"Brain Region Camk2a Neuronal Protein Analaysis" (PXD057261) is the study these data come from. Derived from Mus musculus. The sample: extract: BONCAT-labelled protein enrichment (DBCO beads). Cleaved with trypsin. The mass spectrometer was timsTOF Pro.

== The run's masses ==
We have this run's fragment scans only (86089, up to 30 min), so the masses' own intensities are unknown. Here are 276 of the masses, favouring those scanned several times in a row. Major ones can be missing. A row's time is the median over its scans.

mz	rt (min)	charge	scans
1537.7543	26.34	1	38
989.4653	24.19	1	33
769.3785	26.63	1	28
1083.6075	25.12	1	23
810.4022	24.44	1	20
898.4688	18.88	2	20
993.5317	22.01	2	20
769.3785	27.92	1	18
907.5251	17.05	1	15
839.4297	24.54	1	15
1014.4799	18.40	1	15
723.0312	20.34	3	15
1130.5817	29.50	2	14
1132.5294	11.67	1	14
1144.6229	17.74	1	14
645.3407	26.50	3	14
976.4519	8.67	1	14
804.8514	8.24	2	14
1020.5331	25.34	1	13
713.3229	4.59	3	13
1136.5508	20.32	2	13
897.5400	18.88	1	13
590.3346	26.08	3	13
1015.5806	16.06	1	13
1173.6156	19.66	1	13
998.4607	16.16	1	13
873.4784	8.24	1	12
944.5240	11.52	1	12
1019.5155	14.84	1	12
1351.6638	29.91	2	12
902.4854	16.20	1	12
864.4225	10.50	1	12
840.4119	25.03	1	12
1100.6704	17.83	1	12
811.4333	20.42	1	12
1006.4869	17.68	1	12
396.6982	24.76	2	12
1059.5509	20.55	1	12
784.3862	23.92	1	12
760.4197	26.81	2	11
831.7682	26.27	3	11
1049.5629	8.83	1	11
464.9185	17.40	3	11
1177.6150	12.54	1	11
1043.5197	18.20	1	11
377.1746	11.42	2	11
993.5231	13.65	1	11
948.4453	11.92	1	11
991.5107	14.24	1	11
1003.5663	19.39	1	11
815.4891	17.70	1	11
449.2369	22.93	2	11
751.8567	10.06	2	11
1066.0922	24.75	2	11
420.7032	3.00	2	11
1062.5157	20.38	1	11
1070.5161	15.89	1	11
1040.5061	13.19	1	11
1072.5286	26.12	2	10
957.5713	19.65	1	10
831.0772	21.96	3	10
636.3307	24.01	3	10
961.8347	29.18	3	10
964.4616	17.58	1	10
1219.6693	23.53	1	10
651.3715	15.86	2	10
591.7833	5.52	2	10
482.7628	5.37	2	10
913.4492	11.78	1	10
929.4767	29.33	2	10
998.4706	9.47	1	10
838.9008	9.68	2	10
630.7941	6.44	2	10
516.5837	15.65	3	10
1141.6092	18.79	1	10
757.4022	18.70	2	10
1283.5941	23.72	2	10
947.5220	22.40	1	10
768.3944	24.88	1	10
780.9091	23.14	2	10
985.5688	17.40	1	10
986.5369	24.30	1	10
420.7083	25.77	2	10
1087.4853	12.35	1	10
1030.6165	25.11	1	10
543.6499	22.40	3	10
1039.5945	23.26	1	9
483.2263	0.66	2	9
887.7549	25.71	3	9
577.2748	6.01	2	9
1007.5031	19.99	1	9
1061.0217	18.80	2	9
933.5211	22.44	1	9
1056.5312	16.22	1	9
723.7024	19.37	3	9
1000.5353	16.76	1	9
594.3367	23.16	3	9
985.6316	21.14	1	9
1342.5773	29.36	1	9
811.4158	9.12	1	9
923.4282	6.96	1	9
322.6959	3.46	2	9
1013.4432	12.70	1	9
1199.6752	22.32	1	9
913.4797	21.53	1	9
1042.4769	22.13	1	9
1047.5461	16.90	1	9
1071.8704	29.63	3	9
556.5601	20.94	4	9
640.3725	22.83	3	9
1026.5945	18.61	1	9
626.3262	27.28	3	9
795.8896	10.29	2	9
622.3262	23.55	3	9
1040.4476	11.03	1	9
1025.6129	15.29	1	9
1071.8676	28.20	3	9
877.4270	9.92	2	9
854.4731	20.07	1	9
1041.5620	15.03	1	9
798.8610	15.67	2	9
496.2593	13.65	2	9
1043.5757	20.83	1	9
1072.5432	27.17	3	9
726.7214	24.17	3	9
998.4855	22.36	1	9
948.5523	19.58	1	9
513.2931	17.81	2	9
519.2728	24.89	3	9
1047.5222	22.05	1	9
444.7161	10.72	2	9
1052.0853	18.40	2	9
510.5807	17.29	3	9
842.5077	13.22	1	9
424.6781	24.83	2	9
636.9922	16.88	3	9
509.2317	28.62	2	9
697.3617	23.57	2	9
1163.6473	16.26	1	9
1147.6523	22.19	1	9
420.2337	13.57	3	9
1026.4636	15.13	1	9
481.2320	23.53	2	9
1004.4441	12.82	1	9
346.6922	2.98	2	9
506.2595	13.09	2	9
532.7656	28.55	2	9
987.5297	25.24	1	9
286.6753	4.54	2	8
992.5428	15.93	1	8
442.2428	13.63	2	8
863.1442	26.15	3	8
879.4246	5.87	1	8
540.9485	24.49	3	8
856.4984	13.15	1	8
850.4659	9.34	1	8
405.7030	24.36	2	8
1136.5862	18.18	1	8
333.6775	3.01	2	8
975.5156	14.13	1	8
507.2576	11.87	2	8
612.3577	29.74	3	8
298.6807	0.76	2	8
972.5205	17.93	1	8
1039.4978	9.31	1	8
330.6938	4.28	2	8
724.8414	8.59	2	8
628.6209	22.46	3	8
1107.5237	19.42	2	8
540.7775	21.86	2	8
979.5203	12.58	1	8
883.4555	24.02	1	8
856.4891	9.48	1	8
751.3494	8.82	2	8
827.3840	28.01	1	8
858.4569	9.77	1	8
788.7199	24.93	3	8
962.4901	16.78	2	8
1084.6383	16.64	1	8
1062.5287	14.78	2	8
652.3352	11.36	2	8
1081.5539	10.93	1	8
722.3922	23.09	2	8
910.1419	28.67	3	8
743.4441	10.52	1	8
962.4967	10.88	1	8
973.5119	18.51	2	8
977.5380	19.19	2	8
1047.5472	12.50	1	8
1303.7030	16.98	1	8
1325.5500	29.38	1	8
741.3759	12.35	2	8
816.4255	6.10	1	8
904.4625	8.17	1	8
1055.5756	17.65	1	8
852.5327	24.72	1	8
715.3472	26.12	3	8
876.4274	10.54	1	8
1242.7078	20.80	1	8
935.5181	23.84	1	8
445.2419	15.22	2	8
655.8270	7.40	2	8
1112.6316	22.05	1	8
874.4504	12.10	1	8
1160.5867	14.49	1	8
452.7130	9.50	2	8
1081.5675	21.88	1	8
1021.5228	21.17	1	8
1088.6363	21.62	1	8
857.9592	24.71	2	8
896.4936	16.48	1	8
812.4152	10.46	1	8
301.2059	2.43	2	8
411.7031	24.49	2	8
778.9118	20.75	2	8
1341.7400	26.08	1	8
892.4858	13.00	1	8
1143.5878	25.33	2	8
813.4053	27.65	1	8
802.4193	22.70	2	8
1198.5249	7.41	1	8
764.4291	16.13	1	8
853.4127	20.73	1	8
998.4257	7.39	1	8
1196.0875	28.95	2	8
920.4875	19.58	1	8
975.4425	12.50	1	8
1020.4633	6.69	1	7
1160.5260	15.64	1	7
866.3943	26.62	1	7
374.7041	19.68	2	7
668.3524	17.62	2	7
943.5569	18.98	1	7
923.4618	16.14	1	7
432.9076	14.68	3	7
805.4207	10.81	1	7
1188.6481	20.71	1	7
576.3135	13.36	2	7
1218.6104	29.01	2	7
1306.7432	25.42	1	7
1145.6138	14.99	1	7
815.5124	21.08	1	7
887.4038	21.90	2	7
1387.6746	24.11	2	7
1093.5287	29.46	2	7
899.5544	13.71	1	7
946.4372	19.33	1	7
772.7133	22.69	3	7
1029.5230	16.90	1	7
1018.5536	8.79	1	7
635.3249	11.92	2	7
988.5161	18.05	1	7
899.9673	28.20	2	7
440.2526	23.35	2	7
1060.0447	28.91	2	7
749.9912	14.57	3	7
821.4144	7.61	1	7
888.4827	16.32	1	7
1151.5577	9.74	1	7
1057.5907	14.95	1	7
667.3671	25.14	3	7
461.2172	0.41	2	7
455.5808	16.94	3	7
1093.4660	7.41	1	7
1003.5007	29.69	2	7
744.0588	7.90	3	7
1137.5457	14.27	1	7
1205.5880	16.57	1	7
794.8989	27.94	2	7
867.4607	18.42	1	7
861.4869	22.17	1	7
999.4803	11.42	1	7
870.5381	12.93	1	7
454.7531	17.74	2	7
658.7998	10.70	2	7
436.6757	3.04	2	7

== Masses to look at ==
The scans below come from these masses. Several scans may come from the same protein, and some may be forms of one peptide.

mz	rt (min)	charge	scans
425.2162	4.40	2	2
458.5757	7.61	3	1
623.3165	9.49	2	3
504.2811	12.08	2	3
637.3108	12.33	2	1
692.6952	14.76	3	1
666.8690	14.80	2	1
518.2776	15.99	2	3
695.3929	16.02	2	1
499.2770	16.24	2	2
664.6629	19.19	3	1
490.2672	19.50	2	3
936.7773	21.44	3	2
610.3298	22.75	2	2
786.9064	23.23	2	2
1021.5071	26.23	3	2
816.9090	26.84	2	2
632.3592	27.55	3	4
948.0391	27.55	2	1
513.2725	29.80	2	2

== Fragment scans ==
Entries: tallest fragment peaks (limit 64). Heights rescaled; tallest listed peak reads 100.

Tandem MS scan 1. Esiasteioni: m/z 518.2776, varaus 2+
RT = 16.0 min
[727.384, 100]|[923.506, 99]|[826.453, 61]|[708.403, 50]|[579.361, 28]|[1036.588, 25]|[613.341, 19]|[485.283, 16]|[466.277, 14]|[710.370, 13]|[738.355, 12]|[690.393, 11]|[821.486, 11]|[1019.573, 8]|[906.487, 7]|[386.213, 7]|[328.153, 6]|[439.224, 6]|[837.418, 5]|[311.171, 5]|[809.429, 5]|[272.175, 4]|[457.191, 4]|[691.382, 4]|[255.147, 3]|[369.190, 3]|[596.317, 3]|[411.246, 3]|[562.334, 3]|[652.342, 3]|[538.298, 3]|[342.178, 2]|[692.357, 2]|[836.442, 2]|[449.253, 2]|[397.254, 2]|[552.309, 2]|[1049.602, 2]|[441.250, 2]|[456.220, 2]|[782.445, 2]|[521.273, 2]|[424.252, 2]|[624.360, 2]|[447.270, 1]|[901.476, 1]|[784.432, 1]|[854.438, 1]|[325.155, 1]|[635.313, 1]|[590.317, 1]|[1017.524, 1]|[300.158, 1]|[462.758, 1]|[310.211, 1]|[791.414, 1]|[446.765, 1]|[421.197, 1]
Peak identities:
466.277 → y3 +YKR
579.361 → y4 +I
708.403 → y5 +E
821.486 → y6 +L
411.246 → y6^2+
446.765 → y7^2+ +A
328.153 → b3 +[Formyl]-DAL
457.191 → b4 +E
449.253 → y3-17
562.334 → y4-17
690.393 → y5-18
691.382 → y5-17
300.158 → a3
Peptide matches:
#1 [Formyl]-DALEIYKR: 0.85
#2 another sequence or form: 0.15
Protein: Clathrin coat assembly protein AP180 (Snap91, Q61548)

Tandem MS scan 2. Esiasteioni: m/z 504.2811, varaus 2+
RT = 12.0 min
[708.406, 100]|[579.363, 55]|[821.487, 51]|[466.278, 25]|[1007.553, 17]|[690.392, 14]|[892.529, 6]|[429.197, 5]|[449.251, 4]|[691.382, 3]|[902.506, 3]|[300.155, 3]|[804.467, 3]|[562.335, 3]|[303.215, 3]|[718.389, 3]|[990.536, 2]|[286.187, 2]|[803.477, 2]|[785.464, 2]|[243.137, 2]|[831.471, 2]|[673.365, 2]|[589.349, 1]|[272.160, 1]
Against scan 1, this peptide measures about 27.99 Da lighter. Recurring here: scan 1's y3, y4, y5 and y6. Moved by the same mass: that scan's b3 to 300.155, b4 to 429.197.
Peak identities:
303.215 → y2 +KR
466.278 → y3 +Y
579.363 → y4 +I
708.406 → y5 +E
821.487 → y6 +L
892.529 → y7 +A
300.155 → b3 +DAL
429.197 → b4 +E
286.187 → y2-17
449.251 → y3-17
562.335 → y4-17
690.392 → y5-18
691.382 → y5-17
803.477 → y6-18
804.467 → y6-17
272.160 → a3
1007.553 → precursor
Peptide matches:
#1 DALEIYKR: 0.99
Protein: Clathrin coat assembly protein AP180 (Snap91, Q61548)

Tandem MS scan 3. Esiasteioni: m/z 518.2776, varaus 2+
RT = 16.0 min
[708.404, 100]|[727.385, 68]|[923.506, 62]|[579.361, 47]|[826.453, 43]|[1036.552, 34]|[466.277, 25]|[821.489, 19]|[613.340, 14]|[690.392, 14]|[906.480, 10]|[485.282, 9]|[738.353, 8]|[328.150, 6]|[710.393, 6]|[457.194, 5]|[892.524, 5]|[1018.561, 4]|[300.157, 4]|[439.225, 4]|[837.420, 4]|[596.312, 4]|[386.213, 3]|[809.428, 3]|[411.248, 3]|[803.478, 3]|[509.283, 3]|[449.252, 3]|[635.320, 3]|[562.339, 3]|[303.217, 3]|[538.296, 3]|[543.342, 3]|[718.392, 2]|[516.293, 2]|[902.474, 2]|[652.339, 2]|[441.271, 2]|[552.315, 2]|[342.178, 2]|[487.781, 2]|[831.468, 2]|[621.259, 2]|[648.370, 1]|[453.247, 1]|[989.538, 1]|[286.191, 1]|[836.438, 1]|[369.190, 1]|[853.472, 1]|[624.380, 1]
Same precursor as scan 1 and at about the same time. Shared peaks include that scan's b3, b4, y3, y4, y5, y6 and y6^2+.
Peak identities:
303.217 → y2 +KR
466.277 → y3 +Y
579.361 → y4 +I
708.404 → y5 +E
821.489 → y6 +L
411.248 → y6^2+
892.524 → y7 +A
328.150 → b3 +[Formyl]-DAL
457.194 → b4 +E
286.191 → y2-17
449.252 → y3-17
562.339 → y4-17
690.392 → y5-18
803.478 → y6-18
300.157 → a3
Peptide matches:
#1 [Formyl]-DALEIYKR: 0.85
#2 another sequence or form: 0.15
Protein: Clathrin coat assembly protein AP180 (Snap91, Q61548)

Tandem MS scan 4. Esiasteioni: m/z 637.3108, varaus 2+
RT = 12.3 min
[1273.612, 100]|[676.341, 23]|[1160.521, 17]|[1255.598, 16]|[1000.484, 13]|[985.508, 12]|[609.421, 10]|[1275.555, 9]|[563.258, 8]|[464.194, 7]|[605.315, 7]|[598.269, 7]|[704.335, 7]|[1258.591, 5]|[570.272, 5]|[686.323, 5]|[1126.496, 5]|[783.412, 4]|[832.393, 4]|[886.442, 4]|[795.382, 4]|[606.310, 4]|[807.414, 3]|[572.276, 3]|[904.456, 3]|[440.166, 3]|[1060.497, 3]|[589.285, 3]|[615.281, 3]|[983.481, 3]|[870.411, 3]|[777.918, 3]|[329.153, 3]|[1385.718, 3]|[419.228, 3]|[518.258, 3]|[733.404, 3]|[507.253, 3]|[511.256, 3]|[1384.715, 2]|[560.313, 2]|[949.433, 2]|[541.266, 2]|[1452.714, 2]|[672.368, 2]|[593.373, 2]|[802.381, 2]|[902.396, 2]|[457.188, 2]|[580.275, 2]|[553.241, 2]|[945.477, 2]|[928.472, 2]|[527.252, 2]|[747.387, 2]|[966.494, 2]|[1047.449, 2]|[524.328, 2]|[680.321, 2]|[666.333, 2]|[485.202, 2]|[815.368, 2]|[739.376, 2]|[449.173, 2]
Peak identities:
518.258 → y5
704.335 → y6 +W
832.393 → y7 +Q
945.477 → y8 +L
1060.497 → y9 +D
870.411 → b7
686.323 → y6-18
815.368 → y7-17
1273.612 → precursor
Peptide matches:
#1 K[Formyl]GDLQWNAGEK: 0.25
#2 [Formyl]-KGDLQWNAGEK: 0.10
#3 another sequence or form: 0.65
The fragments leave the site open.
Protein: Clathrin coat assembly protein AP180 (Snap91, Q61548), if the peptide is right

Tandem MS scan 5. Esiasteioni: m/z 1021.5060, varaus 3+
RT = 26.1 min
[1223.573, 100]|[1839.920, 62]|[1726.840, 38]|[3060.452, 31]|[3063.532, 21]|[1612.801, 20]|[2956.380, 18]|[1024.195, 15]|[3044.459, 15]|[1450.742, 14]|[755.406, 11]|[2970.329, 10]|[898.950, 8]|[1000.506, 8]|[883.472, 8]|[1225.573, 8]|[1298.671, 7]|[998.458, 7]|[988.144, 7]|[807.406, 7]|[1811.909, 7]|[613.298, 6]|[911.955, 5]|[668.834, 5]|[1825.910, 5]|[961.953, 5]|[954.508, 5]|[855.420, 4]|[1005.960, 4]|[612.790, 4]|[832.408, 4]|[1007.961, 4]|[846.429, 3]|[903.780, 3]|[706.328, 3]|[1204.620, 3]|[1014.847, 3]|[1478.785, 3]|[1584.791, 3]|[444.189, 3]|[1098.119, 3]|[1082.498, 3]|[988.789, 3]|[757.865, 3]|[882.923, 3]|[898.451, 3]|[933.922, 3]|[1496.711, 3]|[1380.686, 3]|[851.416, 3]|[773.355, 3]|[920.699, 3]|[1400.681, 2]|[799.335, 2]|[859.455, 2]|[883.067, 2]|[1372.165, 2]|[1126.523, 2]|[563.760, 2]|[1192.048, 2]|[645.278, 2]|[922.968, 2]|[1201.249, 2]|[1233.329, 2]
Peak identities:
851.416 → y7
998.458 → y8 +M[Oxidation]
1126.523 → y9 +Q
563.760 → y9^2+
1223.573 → y10 +P
668.834 → y11^2+ +I
832.408 → y14^2+ +NVN
882.923 → y15^2+ +T
755.406 → b6
883.472 → b7 +Q
954.508 → b8 +A
1612.801 → b14
1726.840 → b15 +N
1839.920 → b16 +I
1496.711 → b13-17
855.420 → b15-17^2+
911.955 → b16-17^2+
1584.791 → a14
444.189 → internal PQM[Oxidation]A
Peptide matches:
#1 HLDYLIQATNETNVNIPQM[Oxidation]ADTLFER: 0.90
Protein: Clathrin coat assembly protein AP180 (Snap91, Q61548)

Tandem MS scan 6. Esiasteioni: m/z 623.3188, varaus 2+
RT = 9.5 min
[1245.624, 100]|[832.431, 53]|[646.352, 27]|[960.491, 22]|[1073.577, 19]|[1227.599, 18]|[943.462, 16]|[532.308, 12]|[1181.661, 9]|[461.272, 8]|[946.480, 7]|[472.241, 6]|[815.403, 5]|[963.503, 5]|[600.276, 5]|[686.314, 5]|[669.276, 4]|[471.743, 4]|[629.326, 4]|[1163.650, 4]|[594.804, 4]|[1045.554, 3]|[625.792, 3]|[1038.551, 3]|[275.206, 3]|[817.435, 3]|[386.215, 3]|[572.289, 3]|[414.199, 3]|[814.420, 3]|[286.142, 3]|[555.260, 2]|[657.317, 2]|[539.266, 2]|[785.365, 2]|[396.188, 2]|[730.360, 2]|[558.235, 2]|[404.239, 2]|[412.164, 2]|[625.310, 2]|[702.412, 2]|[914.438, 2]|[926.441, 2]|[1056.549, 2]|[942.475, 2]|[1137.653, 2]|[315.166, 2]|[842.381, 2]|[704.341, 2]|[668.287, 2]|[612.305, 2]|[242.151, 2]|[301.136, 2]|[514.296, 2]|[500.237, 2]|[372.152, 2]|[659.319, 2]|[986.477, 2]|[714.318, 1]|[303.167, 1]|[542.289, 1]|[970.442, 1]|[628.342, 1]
Peak identities:
275.206 → y2 +KK
461.272 → y4 +GE
532.308 → y5 +A
646.352 → y6 +N
832.431 → y7 +W
960.491 → y8 +Q
1073.577 → y9 +L
594.804 → y10^2+ +D
286.142 → b3 +GDL
414.199 → b4 +Q
600.276 → b5 +W
714.318 → b6 +N
785.365 → b7 +A
842.381 → b8 +G
514.296 → y5-18
628.342 → y6-18
629.326 → y6-17
315.166 → y6-17^2+
814.420 → y7-18
815.403 → y7-17
942.475 → y8-18
943.462 → y8-17
471.743 → y8-18^2+
472.241 → y8-17^2+
1056.549 → y9-17
396.188 → b4-18
1245.624 → precursor
242.151 → internal LQ
372.152 → internal NAGE
Peptide matches:
#1 GDLQWNAGEKK: 0.99
Protein: Clathrin coat assembly protein AP180 (Snap91, Q61548)

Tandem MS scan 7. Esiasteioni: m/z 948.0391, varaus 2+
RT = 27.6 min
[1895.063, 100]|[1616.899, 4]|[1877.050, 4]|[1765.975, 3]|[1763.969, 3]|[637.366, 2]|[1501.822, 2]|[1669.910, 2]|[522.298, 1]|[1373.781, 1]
Peak identities:
522.298 → y4
1501.822 → y13
1669.910 → y15 +PA
637.366 → b6
1373.781 → b13
1616.899 → b15 +KD
1763.969 → b16 +F
1895.063 → precursor
Peptide matches:
#1 KPPAKDPLADLNIKDFL: 0.90
Protein: Clathrin coat assembly protein AP180 (Snap91, Q61548)

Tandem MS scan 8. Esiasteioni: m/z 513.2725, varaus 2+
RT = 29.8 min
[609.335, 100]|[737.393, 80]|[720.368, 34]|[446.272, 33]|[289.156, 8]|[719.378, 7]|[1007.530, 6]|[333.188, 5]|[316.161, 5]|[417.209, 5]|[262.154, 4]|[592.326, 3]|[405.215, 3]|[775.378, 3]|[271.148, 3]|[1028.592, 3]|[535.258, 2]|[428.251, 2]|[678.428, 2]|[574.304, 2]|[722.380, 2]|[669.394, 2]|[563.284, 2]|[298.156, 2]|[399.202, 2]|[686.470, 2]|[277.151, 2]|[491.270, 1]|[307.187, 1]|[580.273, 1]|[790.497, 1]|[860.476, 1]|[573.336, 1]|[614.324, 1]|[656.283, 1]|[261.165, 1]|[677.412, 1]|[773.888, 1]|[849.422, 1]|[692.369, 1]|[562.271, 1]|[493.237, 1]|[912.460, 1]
Peak identities:
262.154 → y2 +SR
333.188 → y3 +A
446.272 → y4 +L
609.335 → y5 +Y
737.393 → y6 +Q
289.156 → b2 +[Formyl]-FI
417.209 → b3 +Q
580.273 → b4 +Y
316.161 → y3-17
719.378 → y6-18
720.368 → y6-17
271.148 → b2-18
399.202 → b3-18
562.271 → b4-18
405.215 → internal IQY
Peptide matches:
#1 [Formyl]-FIQYLASR: 0.70
#2 another sequence or form: 0.30
Protein: Clathrin coat assembly protein AP180 (Snap91, Q61548) (or a close relative), if the peptide is right

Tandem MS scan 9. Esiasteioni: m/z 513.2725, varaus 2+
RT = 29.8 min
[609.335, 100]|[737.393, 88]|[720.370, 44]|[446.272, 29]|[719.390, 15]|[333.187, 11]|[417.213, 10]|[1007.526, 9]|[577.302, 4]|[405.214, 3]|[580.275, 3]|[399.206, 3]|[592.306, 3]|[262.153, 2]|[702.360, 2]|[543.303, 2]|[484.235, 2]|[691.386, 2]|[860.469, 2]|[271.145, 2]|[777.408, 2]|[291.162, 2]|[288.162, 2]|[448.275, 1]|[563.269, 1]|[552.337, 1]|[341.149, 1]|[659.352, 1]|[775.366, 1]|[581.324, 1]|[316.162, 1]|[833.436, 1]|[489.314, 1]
Peak identities:
262.153 → y2 +SR
333.187 → y3 +A
446.272 → y4 +L
609.335 → y5 +Y
737.393 → y6 +Q
417.213 → b3 +[Formyl]-FIQ
580.275 → b4 +Y
316.162 → y3-17
592.306 → y5-17
719.390 → y6-18
720.370 → y6-17
271.145 → b2-18
399.206 → b3-18
405.214 → internal IQY
Peptide matches:
#1 [Formyl]-FIQYLASR: 0.85
#2 another sequence or form: 0.15
Protein: Clathrin coat assembly protein AP180 (Snap91, Q61548) (or a close relative)

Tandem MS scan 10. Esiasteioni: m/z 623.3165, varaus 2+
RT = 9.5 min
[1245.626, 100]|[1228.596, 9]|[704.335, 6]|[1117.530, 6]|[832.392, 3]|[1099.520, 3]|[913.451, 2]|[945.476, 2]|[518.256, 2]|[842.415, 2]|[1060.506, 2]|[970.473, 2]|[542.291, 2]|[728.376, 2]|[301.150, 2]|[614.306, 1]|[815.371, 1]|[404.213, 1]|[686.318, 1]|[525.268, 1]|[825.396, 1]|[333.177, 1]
Peak identities:
333.177 → y3 +GEK
404.213 → y4 +A
518.256 → y5 +N
704.335 → y6 +W
832.392 → y7 +Q
945.476 → y8 +L
1060.506 → y9 +D
1117.530 → y10 +G
301.150 → b3 +KGD
542.291 → b5 +LQ
728.376 → b6 +W
842.415 → b7 +N
913.451 → b8 +A
970.473 → b9 +G
1099.520 → b10 +E
686.318 → y6-18
815.371 → y7-17
525.268 → b5-17
614.306 → precursor-18^2+
1245.626 → precursor
Peptide matches:
#1 KGDLQWNAGEK: 0.99
Protein: Clathrin coat assembly protein AP180 (Snap91, Q61548)

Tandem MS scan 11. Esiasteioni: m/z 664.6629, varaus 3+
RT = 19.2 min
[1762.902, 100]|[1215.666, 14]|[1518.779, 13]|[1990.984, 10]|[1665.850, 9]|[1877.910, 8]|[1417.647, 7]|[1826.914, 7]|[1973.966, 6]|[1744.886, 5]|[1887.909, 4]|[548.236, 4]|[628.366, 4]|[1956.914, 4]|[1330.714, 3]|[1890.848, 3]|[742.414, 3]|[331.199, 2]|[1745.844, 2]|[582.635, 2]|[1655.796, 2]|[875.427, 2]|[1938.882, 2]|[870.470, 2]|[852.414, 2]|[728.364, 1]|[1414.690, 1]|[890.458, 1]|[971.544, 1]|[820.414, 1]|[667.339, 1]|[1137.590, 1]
Peak identities:
331.199 → y3 +PSK
628.366 → y6 +PSL
742.414 → y7 +N
971.544 → y9 +TK
1215.666 → y11 +PF
1330.714 → y12 +D
1518.779 → y14 +TS
1665.850 → y15 +F
1762.902 → y16 +P
1877.910 → y17 +D
1744.886 → y16-18
1745.844 → y16-17
548.236 → internal PFTSD
Peptide matches:
#1 NDPFTSDPFTKNPSLPSK: 0.99
Protein: Epidermal growth factor receptor substrate 15-like 1 (Eps15l1, Q60902)

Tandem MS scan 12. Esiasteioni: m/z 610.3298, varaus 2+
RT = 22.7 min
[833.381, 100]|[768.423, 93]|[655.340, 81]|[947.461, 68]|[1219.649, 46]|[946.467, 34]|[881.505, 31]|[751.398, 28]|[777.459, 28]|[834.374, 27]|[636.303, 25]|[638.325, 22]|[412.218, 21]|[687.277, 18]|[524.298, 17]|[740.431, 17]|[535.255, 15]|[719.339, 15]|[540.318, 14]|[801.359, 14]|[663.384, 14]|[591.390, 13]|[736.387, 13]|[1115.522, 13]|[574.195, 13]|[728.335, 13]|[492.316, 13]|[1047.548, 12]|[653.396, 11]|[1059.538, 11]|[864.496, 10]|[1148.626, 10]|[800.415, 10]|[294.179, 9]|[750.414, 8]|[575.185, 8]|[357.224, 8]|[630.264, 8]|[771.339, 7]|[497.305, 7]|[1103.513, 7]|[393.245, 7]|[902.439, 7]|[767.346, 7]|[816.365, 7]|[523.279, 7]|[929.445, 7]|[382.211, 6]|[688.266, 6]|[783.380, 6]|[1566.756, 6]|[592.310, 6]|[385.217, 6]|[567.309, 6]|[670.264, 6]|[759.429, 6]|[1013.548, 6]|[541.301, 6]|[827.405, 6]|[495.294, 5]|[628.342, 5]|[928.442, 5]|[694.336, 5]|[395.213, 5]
Peak identities:
294.179 → y2 +FK
393.245 → y3 +V
492.316 → y4 +V
591.390 → y5 +V
777.459 → y6 +W
864.496 → y7 +S
1047.548 → y9 +NS[Dehydrated]
1148.626 → y10 +T
728.335 → b7
827.405 → b8 +V
1219.649 → precursor
Peptide matches:
#1 ATNS[Dehydrated]SWVVVFK: 0.30
#2 AT[Dehydrated]NSSWVVVFK: 0.05
#3 another sequence or form: 0.65
The fragments leave the site open.
Protein: Clathrin coat assembly protein AP180 (Snap91, Q61548), if the peptide is right

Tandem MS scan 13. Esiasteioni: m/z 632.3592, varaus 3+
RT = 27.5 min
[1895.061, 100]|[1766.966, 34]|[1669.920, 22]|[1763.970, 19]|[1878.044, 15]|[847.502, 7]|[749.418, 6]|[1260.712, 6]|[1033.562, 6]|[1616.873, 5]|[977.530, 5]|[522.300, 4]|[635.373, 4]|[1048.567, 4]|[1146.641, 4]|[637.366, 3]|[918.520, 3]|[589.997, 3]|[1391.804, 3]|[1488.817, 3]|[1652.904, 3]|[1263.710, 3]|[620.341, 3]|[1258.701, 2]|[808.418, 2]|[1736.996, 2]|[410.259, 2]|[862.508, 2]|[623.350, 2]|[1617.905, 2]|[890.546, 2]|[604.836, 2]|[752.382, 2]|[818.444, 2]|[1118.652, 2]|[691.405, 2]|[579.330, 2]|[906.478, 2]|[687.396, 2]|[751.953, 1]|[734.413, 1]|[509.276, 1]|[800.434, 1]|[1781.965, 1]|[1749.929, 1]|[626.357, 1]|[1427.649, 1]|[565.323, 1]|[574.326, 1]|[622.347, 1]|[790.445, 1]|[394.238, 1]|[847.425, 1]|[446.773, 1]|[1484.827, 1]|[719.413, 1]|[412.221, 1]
Same neutral mass as scan 7, in a different charge state and at about the same time. Recurring here: that scan's b6, b15, b16, y4 and y15.
Peak identities:
522.300 → y4
635.373 → y5 +I
749.418 → y6 +N
862.508 → y7 +L
977.530 → y8 +D
1048.567 → y9 +A
1258.701 → y11 +PL
1669.920 → y15
1766.966 → y16 +P
394.238 → b4
637.366 → b6 +KD
734.413 → b7 +P
847.502 → b8 +L
1033.562 → b10 +AD
1146.641 → b11 +L
1260.712 → b12 +N
687.396 → b13^2+ +I
1616.873 → b15 +KD
1763.970 → b16 +F
1652.904 → y15-17
1749.929 → y16-17
620.341 → b6-17
565.323 → b11-17^2+
622.347 → b12-17^2+
1484.827 → b14-17
800.434 → b15-17^2+
1118.652 → a11
626.357 → precursor-18^3+
1895.061 → precursor
412.221 → internal PAKD
Peptide matches:
#1 KPPAKDPLADLNIKDFL: 0.99
Protein: Clathrin coat assembly protein AP180 (Snap91, Q61548)

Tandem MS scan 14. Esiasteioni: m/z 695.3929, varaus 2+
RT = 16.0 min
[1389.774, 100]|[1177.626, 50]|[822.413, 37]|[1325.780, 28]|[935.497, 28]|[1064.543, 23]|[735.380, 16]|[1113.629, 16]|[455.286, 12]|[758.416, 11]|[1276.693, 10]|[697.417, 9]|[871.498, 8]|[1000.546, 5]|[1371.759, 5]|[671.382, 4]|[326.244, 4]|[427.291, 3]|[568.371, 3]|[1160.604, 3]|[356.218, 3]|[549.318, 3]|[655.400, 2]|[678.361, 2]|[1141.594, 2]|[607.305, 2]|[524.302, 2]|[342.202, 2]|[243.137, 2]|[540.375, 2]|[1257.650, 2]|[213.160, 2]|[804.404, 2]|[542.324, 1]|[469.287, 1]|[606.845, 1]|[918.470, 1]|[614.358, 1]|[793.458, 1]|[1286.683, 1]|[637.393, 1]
Peak identities:
549.318 → y4
678.361 → y5 +E
735.380 → y6 +G
822.413 → y7 +S
935.497 → y8 +L
1064.543 → y9 +E
1177.626 → y10 +L
1276.693 → y11 +V
213.160 → b2 +LV
326.244 → b3 +L
455.286 → b4 +E
568.371 → b5 +L
655.400 → b6 +S
614.358 → y5-64
671.382 → y6-64
758.416 → y7-64
804.404 → y7-18
871.498 → y8-64
918.470 → y8-17
1000.546 → y9-64
1113.629 → y10-64
1160.604 → y10-17
637.393 → b6-18
427.291 → a4
540.375 → a5
1389.774 → precursor
342.202 → internal VLE
356.218 → internal LEL
Peptide matches:
#1 LVLELSGEM[Oxidation]VRK: 0.99
Protein: NADH dehydrogenase [ubiquinone] iron-sulfur protein 2, mitochondrial (Ndufs2, Q91WD5)

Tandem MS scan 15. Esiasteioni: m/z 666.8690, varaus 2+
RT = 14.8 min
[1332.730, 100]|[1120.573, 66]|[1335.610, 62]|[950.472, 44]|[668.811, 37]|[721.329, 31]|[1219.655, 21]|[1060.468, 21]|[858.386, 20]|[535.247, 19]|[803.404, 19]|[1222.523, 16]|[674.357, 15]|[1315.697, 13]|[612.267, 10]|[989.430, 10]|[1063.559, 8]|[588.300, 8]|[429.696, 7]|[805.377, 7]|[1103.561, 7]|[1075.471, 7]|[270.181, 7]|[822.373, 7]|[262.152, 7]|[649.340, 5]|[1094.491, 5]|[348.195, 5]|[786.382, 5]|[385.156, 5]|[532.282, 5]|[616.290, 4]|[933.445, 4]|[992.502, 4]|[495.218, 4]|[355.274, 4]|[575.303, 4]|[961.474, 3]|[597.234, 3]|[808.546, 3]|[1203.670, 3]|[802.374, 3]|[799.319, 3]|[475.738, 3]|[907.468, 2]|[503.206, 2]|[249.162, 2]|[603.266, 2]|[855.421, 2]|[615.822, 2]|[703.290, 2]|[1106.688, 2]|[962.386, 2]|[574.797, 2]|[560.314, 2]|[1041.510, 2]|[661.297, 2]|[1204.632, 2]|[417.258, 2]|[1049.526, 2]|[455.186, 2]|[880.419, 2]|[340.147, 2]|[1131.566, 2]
Peak identities:
560.314 → y4
674.357 → y5 +N
803.404 → y6 +E
950.472 → y7 +F
475.738 → y7^2+
1063.559 → y8 +I
532.282 → y8^2+
1120.573 → y9 +G
1219.655 → y10 +V
270.181 → b3 +LVG
786.382 → y6-17
933.445 → y7-17
1103.561 → y9-17
1332.730 → precursor
Peptide matches:
#1 LVGIFENQERK: 0.99
Protein: Small ribosomal subunit protein eS10 (Gm49804, A0A3B2W864)

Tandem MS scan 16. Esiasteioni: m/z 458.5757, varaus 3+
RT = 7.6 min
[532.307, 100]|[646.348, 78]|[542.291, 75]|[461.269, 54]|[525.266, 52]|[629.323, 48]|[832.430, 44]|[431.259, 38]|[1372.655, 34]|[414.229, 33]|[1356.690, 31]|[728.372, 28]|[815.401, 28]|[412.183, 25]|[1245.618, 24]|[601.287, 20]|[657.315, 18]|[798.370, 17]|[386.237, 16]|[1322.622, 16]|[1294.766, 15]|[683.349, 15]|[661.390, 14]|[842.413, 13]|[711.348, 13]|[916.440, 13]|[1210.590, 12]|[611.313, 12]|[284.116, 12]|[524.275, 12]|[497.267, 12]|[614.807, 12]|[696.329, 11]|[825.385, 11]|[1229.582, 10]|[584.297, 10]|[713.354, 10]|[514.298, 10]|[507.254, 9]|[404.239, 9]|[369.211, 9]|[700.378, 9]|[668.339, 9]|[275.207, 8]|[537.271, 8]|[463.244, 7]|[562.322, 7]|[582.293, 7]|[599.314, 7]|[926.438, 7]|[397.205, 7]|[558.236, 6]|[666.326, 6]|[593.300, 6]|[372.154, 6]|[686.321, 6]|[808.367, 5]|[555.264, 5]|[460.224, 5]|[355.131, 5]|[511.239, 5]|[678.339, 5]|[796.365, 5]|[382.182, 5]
Against scan 6, this peptide measures about 128.08 Da heavier. Recurring here: scan 6's y2, y4, y5, y6 and y7. Shifted by that mass: scan 6's b3 to 414.229 (b4 here), b4 to 542.291 (b5 here), b5 to 728.372 (b6 here), b6 to 842.413 (b7 here).
Peak identities:
275.207 → y2 +KK
461.269 → y4 +GE
532.307 → y5 +A
646.348 → y6 +N
832.430 → y7 +W
1245.618 → y11
414.229 → b4
542.291 → b5 +Q
728.372 → b6 +W
842.413 → b7 +N
386.237 → y3-18
514.298 → y5-18
629.323 → y6-17
815.401 → y7-17
397.205 → b4-17
524.275 → b5-18
525.266 → b5-17
711.348 → b6-17
825.385 → b7-17
1210.590 → b11-17
700.378 → a6
Peptide matches:
#1 KGDLQWNAGEKK: 0.99
Protein: Clathrin coat assembly protein AP180 (Snap91, Q61548)

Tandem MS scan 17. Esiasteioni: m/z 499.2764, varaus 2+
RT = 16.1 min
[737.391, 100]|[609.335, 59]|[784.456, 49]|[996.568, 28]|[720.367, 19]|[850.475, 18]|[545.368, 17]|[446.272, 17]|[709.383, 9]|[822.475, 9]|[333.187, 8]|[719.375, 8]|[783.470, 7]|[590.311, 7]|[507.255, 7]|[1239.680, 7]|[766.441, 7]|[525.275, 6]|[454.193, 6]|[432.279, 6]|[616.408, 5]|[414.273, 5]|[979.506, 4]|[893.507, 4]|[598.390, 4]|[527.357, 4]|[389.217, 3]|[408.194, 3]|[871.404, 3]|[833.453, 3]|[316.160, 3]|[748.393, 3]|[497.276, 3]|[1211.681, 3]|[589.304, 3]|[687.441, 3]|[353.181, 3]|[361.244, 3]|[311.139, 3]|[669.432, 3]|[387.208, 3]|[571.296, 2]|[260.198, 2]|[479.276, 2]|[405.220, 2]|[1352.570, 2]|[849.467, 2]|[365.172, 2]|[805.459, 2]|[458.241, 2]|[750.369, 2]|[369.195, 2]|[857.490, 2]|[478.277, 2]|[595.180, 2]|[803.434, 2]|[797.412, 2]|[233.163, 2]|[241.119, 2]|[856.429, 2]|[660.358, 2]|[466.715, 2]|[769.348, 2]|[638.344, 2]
Against scan 9, the neutral mass is about 27.99 Da lighter. The peaks in common include that scan's y3, y4, y5 and y6. Shifted by that mass: that scan's b3 to 389.217.
Peak identities:
333.187 → y3 +ASR
446.272 → y4 +L
609.335 → y5 +Y
737.391 → y6 +Q
369.195 → y6^2+
850.475 → y7 +I
389.217 → b3 +FIQ
316.160 → y3-17
720.367 → y6-17
833.453 → y7-17
719.375 → b6-17
233.163 → a2
Peptide matches:
#1 FIQYLASR: 0.99
Protein: Clathrin coat assembly protein AP180 (Snap91, Q61548) (or a close relative)

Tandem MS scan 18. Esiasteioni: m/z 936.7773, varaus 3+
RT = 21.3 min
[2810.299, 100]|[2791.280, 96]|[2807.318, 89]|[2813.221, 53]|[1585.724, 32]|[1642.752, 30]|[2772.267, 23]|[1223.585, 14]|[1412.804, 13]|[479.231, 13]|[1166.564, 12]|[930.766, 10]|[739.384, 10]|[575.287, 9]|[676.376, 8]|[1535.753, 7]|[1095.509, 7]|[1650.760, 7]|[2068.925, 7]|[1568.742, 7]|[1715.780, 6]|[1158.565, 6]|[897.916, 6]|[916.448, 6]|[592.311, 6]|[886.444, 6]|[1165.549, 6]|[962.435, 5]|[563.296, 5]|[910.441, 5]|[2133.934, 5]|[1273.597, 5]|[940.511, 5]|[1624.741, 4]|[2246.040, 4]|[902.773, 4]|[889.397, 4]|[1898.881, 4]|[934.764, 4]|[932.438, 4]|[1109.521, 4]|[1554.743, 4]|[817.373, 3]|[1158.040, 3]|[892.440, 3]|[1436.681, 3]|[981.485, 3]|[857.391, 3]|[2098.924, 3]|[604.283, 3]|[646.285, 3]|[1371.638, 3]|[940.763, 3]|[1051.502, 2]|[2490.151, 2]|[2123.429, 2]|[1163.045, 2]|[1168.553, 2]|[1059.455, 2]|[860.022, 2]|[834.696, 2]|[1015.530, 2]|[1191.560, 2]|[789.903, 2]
Peak identities: no ion series assigned
Peptide matches: none found
A peptide near this m/z would explain some peaks: HTGPGILSM[Oxidation]ANAGPNTNGSQFFIC[Carbamidomethyl]TAK, 3+, precursor 936.44. Ions: y4 479.231, b6 563.296, y5 592.311, b7 676.376, y6 739.384, y7 886.444, b9 910.441, b10 981.485, y10 1158.565, b12 1166.564, b13 1223.585

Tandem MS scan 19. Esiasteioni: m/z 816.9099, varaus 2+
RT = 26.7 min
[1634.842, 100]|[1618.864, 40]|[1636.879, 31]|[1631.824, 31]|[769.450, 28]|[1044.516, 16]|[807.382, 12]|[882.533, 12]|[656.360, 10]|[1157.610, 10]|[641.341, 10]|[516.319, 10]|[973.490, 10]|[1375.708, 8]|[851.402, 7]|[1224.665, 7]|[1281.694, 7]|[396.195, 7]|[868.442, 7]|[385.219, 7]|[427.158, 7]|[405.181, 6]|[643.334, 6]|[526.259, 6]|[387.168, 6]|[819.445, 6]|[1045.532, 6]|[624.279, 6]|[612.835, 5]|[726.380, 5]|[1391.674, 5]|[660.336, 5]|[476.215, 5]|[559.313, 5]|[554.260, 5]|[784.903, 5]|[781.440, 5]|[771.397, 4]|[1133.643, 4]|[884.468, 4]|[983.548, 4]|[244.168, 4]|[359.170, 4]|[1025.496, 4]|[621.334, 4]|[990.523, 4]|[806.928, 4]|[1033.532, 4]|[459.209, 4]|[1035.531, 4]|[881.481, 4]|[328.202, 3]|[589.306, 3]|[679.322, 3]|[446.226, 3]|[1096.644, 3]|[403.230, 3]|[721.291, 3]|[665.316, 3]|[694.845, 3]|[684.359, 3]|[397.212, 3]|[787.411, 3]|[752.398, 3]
Peak identities:
403.230 → y3 +QQK
516.319 → y4 +I
973.490 → y7 +M[Oxidation]YF
1044.516 → y8 +A
1157.610 → y9 +L
1375.708 → y11 +FA
752.398 → y12^2+ +Q
405.181 → b3 +EQF
476.215 → b4 +A
589.306 → b5 +L
660.336 → b6 +A
807.382 → b7 +M[Oxidation]
387.168 → b3-18
Peptide matches:
#1 EQFALAM[Oxidation]YFIQQK: 0.99
Protein: Epidermal growth factor receptor substrate 15-like 1 (Eps15l1, Q60902)

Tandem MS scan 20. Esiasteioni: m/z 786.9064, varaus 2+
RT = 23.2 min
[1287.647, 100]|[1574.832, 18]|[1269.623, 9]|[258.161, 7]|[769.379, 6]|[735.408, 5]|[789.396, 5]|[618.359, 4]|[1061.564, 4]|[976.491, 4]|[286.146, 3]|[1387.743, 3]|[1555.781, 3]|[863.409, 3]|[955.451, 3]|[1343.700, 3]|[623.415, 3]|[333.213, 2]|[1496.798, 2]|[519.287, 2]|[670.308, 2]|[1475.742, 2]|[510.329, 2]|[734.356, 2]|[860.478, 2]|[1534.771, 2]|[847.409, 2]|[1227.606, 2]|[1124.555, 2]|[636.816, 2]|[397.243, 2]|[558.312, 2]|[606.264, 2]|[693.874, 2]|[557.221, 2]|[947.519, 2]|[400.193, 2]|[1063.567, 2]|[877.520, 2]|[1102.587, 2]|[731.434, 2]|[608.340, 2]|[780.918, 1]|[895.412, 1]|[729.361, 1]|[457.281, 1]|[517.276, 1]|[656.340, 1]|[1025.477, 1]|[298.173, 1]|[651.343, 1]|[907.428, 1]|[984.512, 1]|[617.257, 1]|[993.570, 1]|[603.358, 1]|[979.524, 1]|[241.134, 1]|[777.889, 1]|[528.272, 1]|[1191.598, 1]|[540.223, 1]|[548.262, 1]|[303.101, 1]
Peak identities:
333.213 → y3 +SVK
519.287 → y4 +W
618.359 → y5 +V
731.434 → y6 +I
860.478 → y7 +E
947.519 → y8 +S
1061.564 → y9 +N
1287.647 → y11 +PE
693.874 → y12^2+ +V
955.451 → b8
1269.623 → y11-18
258.161 → a2
777.889 → precursor-18^2+
557.221 → internal PENSE
Peptide matches:
#1 WVPENSEIVWSVK: 0.99
Protein: AP-1 complex subunit mu-1 (Ap1m1, P35585)

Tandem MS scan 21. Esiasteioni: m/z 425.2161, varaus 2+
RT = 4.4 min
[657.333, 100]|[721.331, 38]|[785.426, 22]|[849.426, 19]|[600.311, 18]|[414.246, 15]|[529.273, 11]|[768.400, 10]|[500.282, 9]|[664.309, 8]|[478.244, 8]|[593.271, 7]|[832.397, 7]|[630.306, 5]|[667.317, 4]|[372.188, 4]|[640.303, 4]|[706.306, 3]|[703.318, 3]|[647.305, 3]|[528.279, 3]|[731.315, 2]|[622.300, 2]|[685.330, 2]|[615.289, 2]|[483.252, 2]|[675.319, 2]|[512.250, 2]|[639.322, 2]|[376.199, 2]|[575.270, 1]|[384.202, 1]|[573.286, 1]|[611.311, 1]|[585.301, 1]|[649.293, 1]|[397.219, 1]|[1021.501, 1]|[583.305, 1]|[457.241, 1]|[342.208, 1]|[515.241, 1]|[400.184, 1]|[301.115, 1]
Peak identities:
478.244 → y4
593.271 → y5 +D
664.309 → y6 +A
721.331 → y7 +G
372.188 → b4
528.279 → b6 +GV
675.319 → b7 +M[Oxidation]
414.246 → y4-64
529.273 → y5-64
600.311 → y6-64
657.333 → y7-64
703.318 → y7-18
611.311 → b7-64
500.282 → a6
849.426 → precursor
301.115 → internal GADG
Peptide matches:
#1 KGADGVM[Oxidation]R: 0.99
Protein: Clathrin coat assembly protein AP180 (Snap91, Q61548)

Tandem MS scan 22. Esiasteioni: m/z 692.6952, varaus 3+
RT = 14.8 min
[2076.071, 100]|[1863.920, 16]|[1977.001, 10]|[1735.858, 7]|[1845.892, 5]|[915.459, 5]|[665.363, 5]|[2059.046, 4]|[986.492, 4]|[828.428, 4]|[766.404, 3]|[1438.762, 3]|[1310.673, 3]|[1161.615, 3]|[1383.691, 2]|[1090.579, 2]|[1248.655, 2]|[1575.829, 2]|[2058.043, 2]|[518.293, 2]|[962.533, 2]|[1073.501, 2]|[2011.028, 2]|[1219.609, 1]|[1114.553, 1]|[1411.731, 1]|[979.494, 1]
Peak identities:
518.293 → y4
665.363 → y5 +F
828.428 → y6 +Y
915.459 → y7 +S
986.492 → y8 +A
1114.553 → y9 +Q
1310.673 → y11 +PV
1438.762 → y12 +K
1575.829 → y13 +H
1735.858 → y14 +C[Carbamidomethyl]
1863.920 → y15 +Q
1977.001 → y16 +L
766.404 → b6
962.533 → b8 +PV
1090.579 → b9 +Q
1161.615 → b10 +A
1248.655 → b11 +S
1845.892 → y15-18
2076.071 → precursor
Peptide matches:
#1 VLQC[Carbamidomethyl]HKPVQASYFETLR: 0.99
Protein: Small ribosomal subunit protein eS10 (Gm49804, A0A3B2W864)

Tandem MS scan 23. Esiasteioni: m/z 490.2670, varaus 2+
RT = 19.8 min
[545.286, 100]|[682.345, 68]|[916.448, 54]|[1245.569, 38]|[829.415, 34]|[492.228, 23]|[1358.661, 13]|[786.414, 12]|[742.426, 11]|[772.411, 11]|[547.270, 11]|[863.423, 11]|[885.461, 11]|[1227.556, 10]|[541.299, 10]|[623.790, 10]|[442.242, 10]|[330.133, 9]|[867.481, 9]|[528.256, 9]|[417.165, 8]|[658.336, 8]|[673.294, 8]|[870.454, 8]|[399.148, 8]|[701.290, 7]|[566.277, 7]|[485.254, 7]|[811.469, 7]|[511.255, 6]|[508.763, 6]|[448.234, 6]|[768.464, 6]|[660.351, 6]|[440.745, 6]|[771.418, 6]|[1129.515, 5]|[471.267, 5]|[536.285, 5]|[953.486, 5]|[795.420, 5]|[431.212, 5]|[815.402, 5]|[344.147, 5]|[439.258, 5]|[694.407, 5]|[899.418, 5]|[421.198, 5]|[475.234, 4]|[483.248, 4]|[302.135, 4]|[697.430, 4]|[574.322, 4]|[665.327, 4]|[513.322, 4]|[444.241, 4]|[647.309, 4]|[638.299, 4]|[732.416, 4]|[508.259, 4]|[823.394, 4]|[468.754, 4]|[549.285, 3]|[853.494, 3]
Peak identities: no ion series assigned
Peptide matches: no confident match

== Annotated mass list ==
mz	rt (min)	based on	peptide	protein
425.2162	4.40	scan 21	KGADGVM[Oxidation]R	Snap91
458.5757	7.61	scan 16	KGDLQWNAGEKK	Snap91
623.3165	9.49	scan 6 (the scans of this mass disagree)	GDLQWNAGEKK	Snap91
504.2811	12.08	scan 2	DALEIYKR	Snap91
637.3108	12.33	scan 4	K[Formyl]GDLQWNAGEK (only a guess)	Snap91, if the peptide is right
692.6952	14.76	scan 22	VLQC[Carbamidomethyl]HKPVQASYFETLR	Small ribosomal subunit protein eS10 (A0A3B2W864)
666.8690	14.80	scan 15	LVGIFENQERK	Small ribosomal subunit protein eS10 (A0A3B2W864)
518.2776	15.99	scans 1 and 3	[Formyl]-DALEIYKR	Snap91
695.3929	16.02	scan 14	LVLELSGEM[Oxidation]VRK	Ndufs2
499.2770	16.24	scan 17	FIQYLASR	Snap91 (or a close relative)
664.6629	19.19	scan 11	NDPFTSDPFTKNPSLPSK	Eps15l1
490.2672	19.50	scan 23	not assigned	-
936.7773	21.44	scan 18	not assigned	-
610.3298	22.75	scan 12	ATNS[Dehydrated]SWVVVFK (only a guess)	Snap91, if the peptide is right
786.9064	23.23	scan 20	WVPENSEIVWSVK	Ap1m1
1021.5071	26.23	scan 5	HLDYLIQATNETNVNIPQM[Oxidation]ADTLFER	Snap91
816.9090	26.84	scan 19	EQFALAM[Oxidation]YFIQQK	Eps15l1
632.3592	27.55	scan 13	KPPAKDPLADLNIKDFL	Snap91
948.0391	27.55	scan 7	KPPAKDPLADLNIKDFL	Snap91
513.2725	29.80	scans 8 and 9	[Formyl]-FIQYLASR	Snap91 (or a close relative)

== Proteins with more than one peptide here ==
- Scans 1, 2, 3, 5, 6, 7, 9, 10, 13, 16, 17 and 21: 8 peptides of Clathrin coat assembly protein AP180 (Snap91, Q61548). These scans cover residues 41-66, 93-100, 150-157, 232-239, 775-786 and 885-901 of its 901 residues. 1 of the peptides could also come from a close relative. Scans 4, 8 and 12 may belong here too.
- Scans 11 and 19: 2 peptides of Epidermal growth factor receptor substrate 15-like 1 (Eps15l1, Q60902). These scans cover residues 329-341 and 682-699 of its 907 residues.
- Scans 15 and 22: 2 peptides of Small ribosomal subunit protein eS10 (Gm49804, A0A3B2W864). These scans cover residues 199-209 and 247-263 of its 287 residues.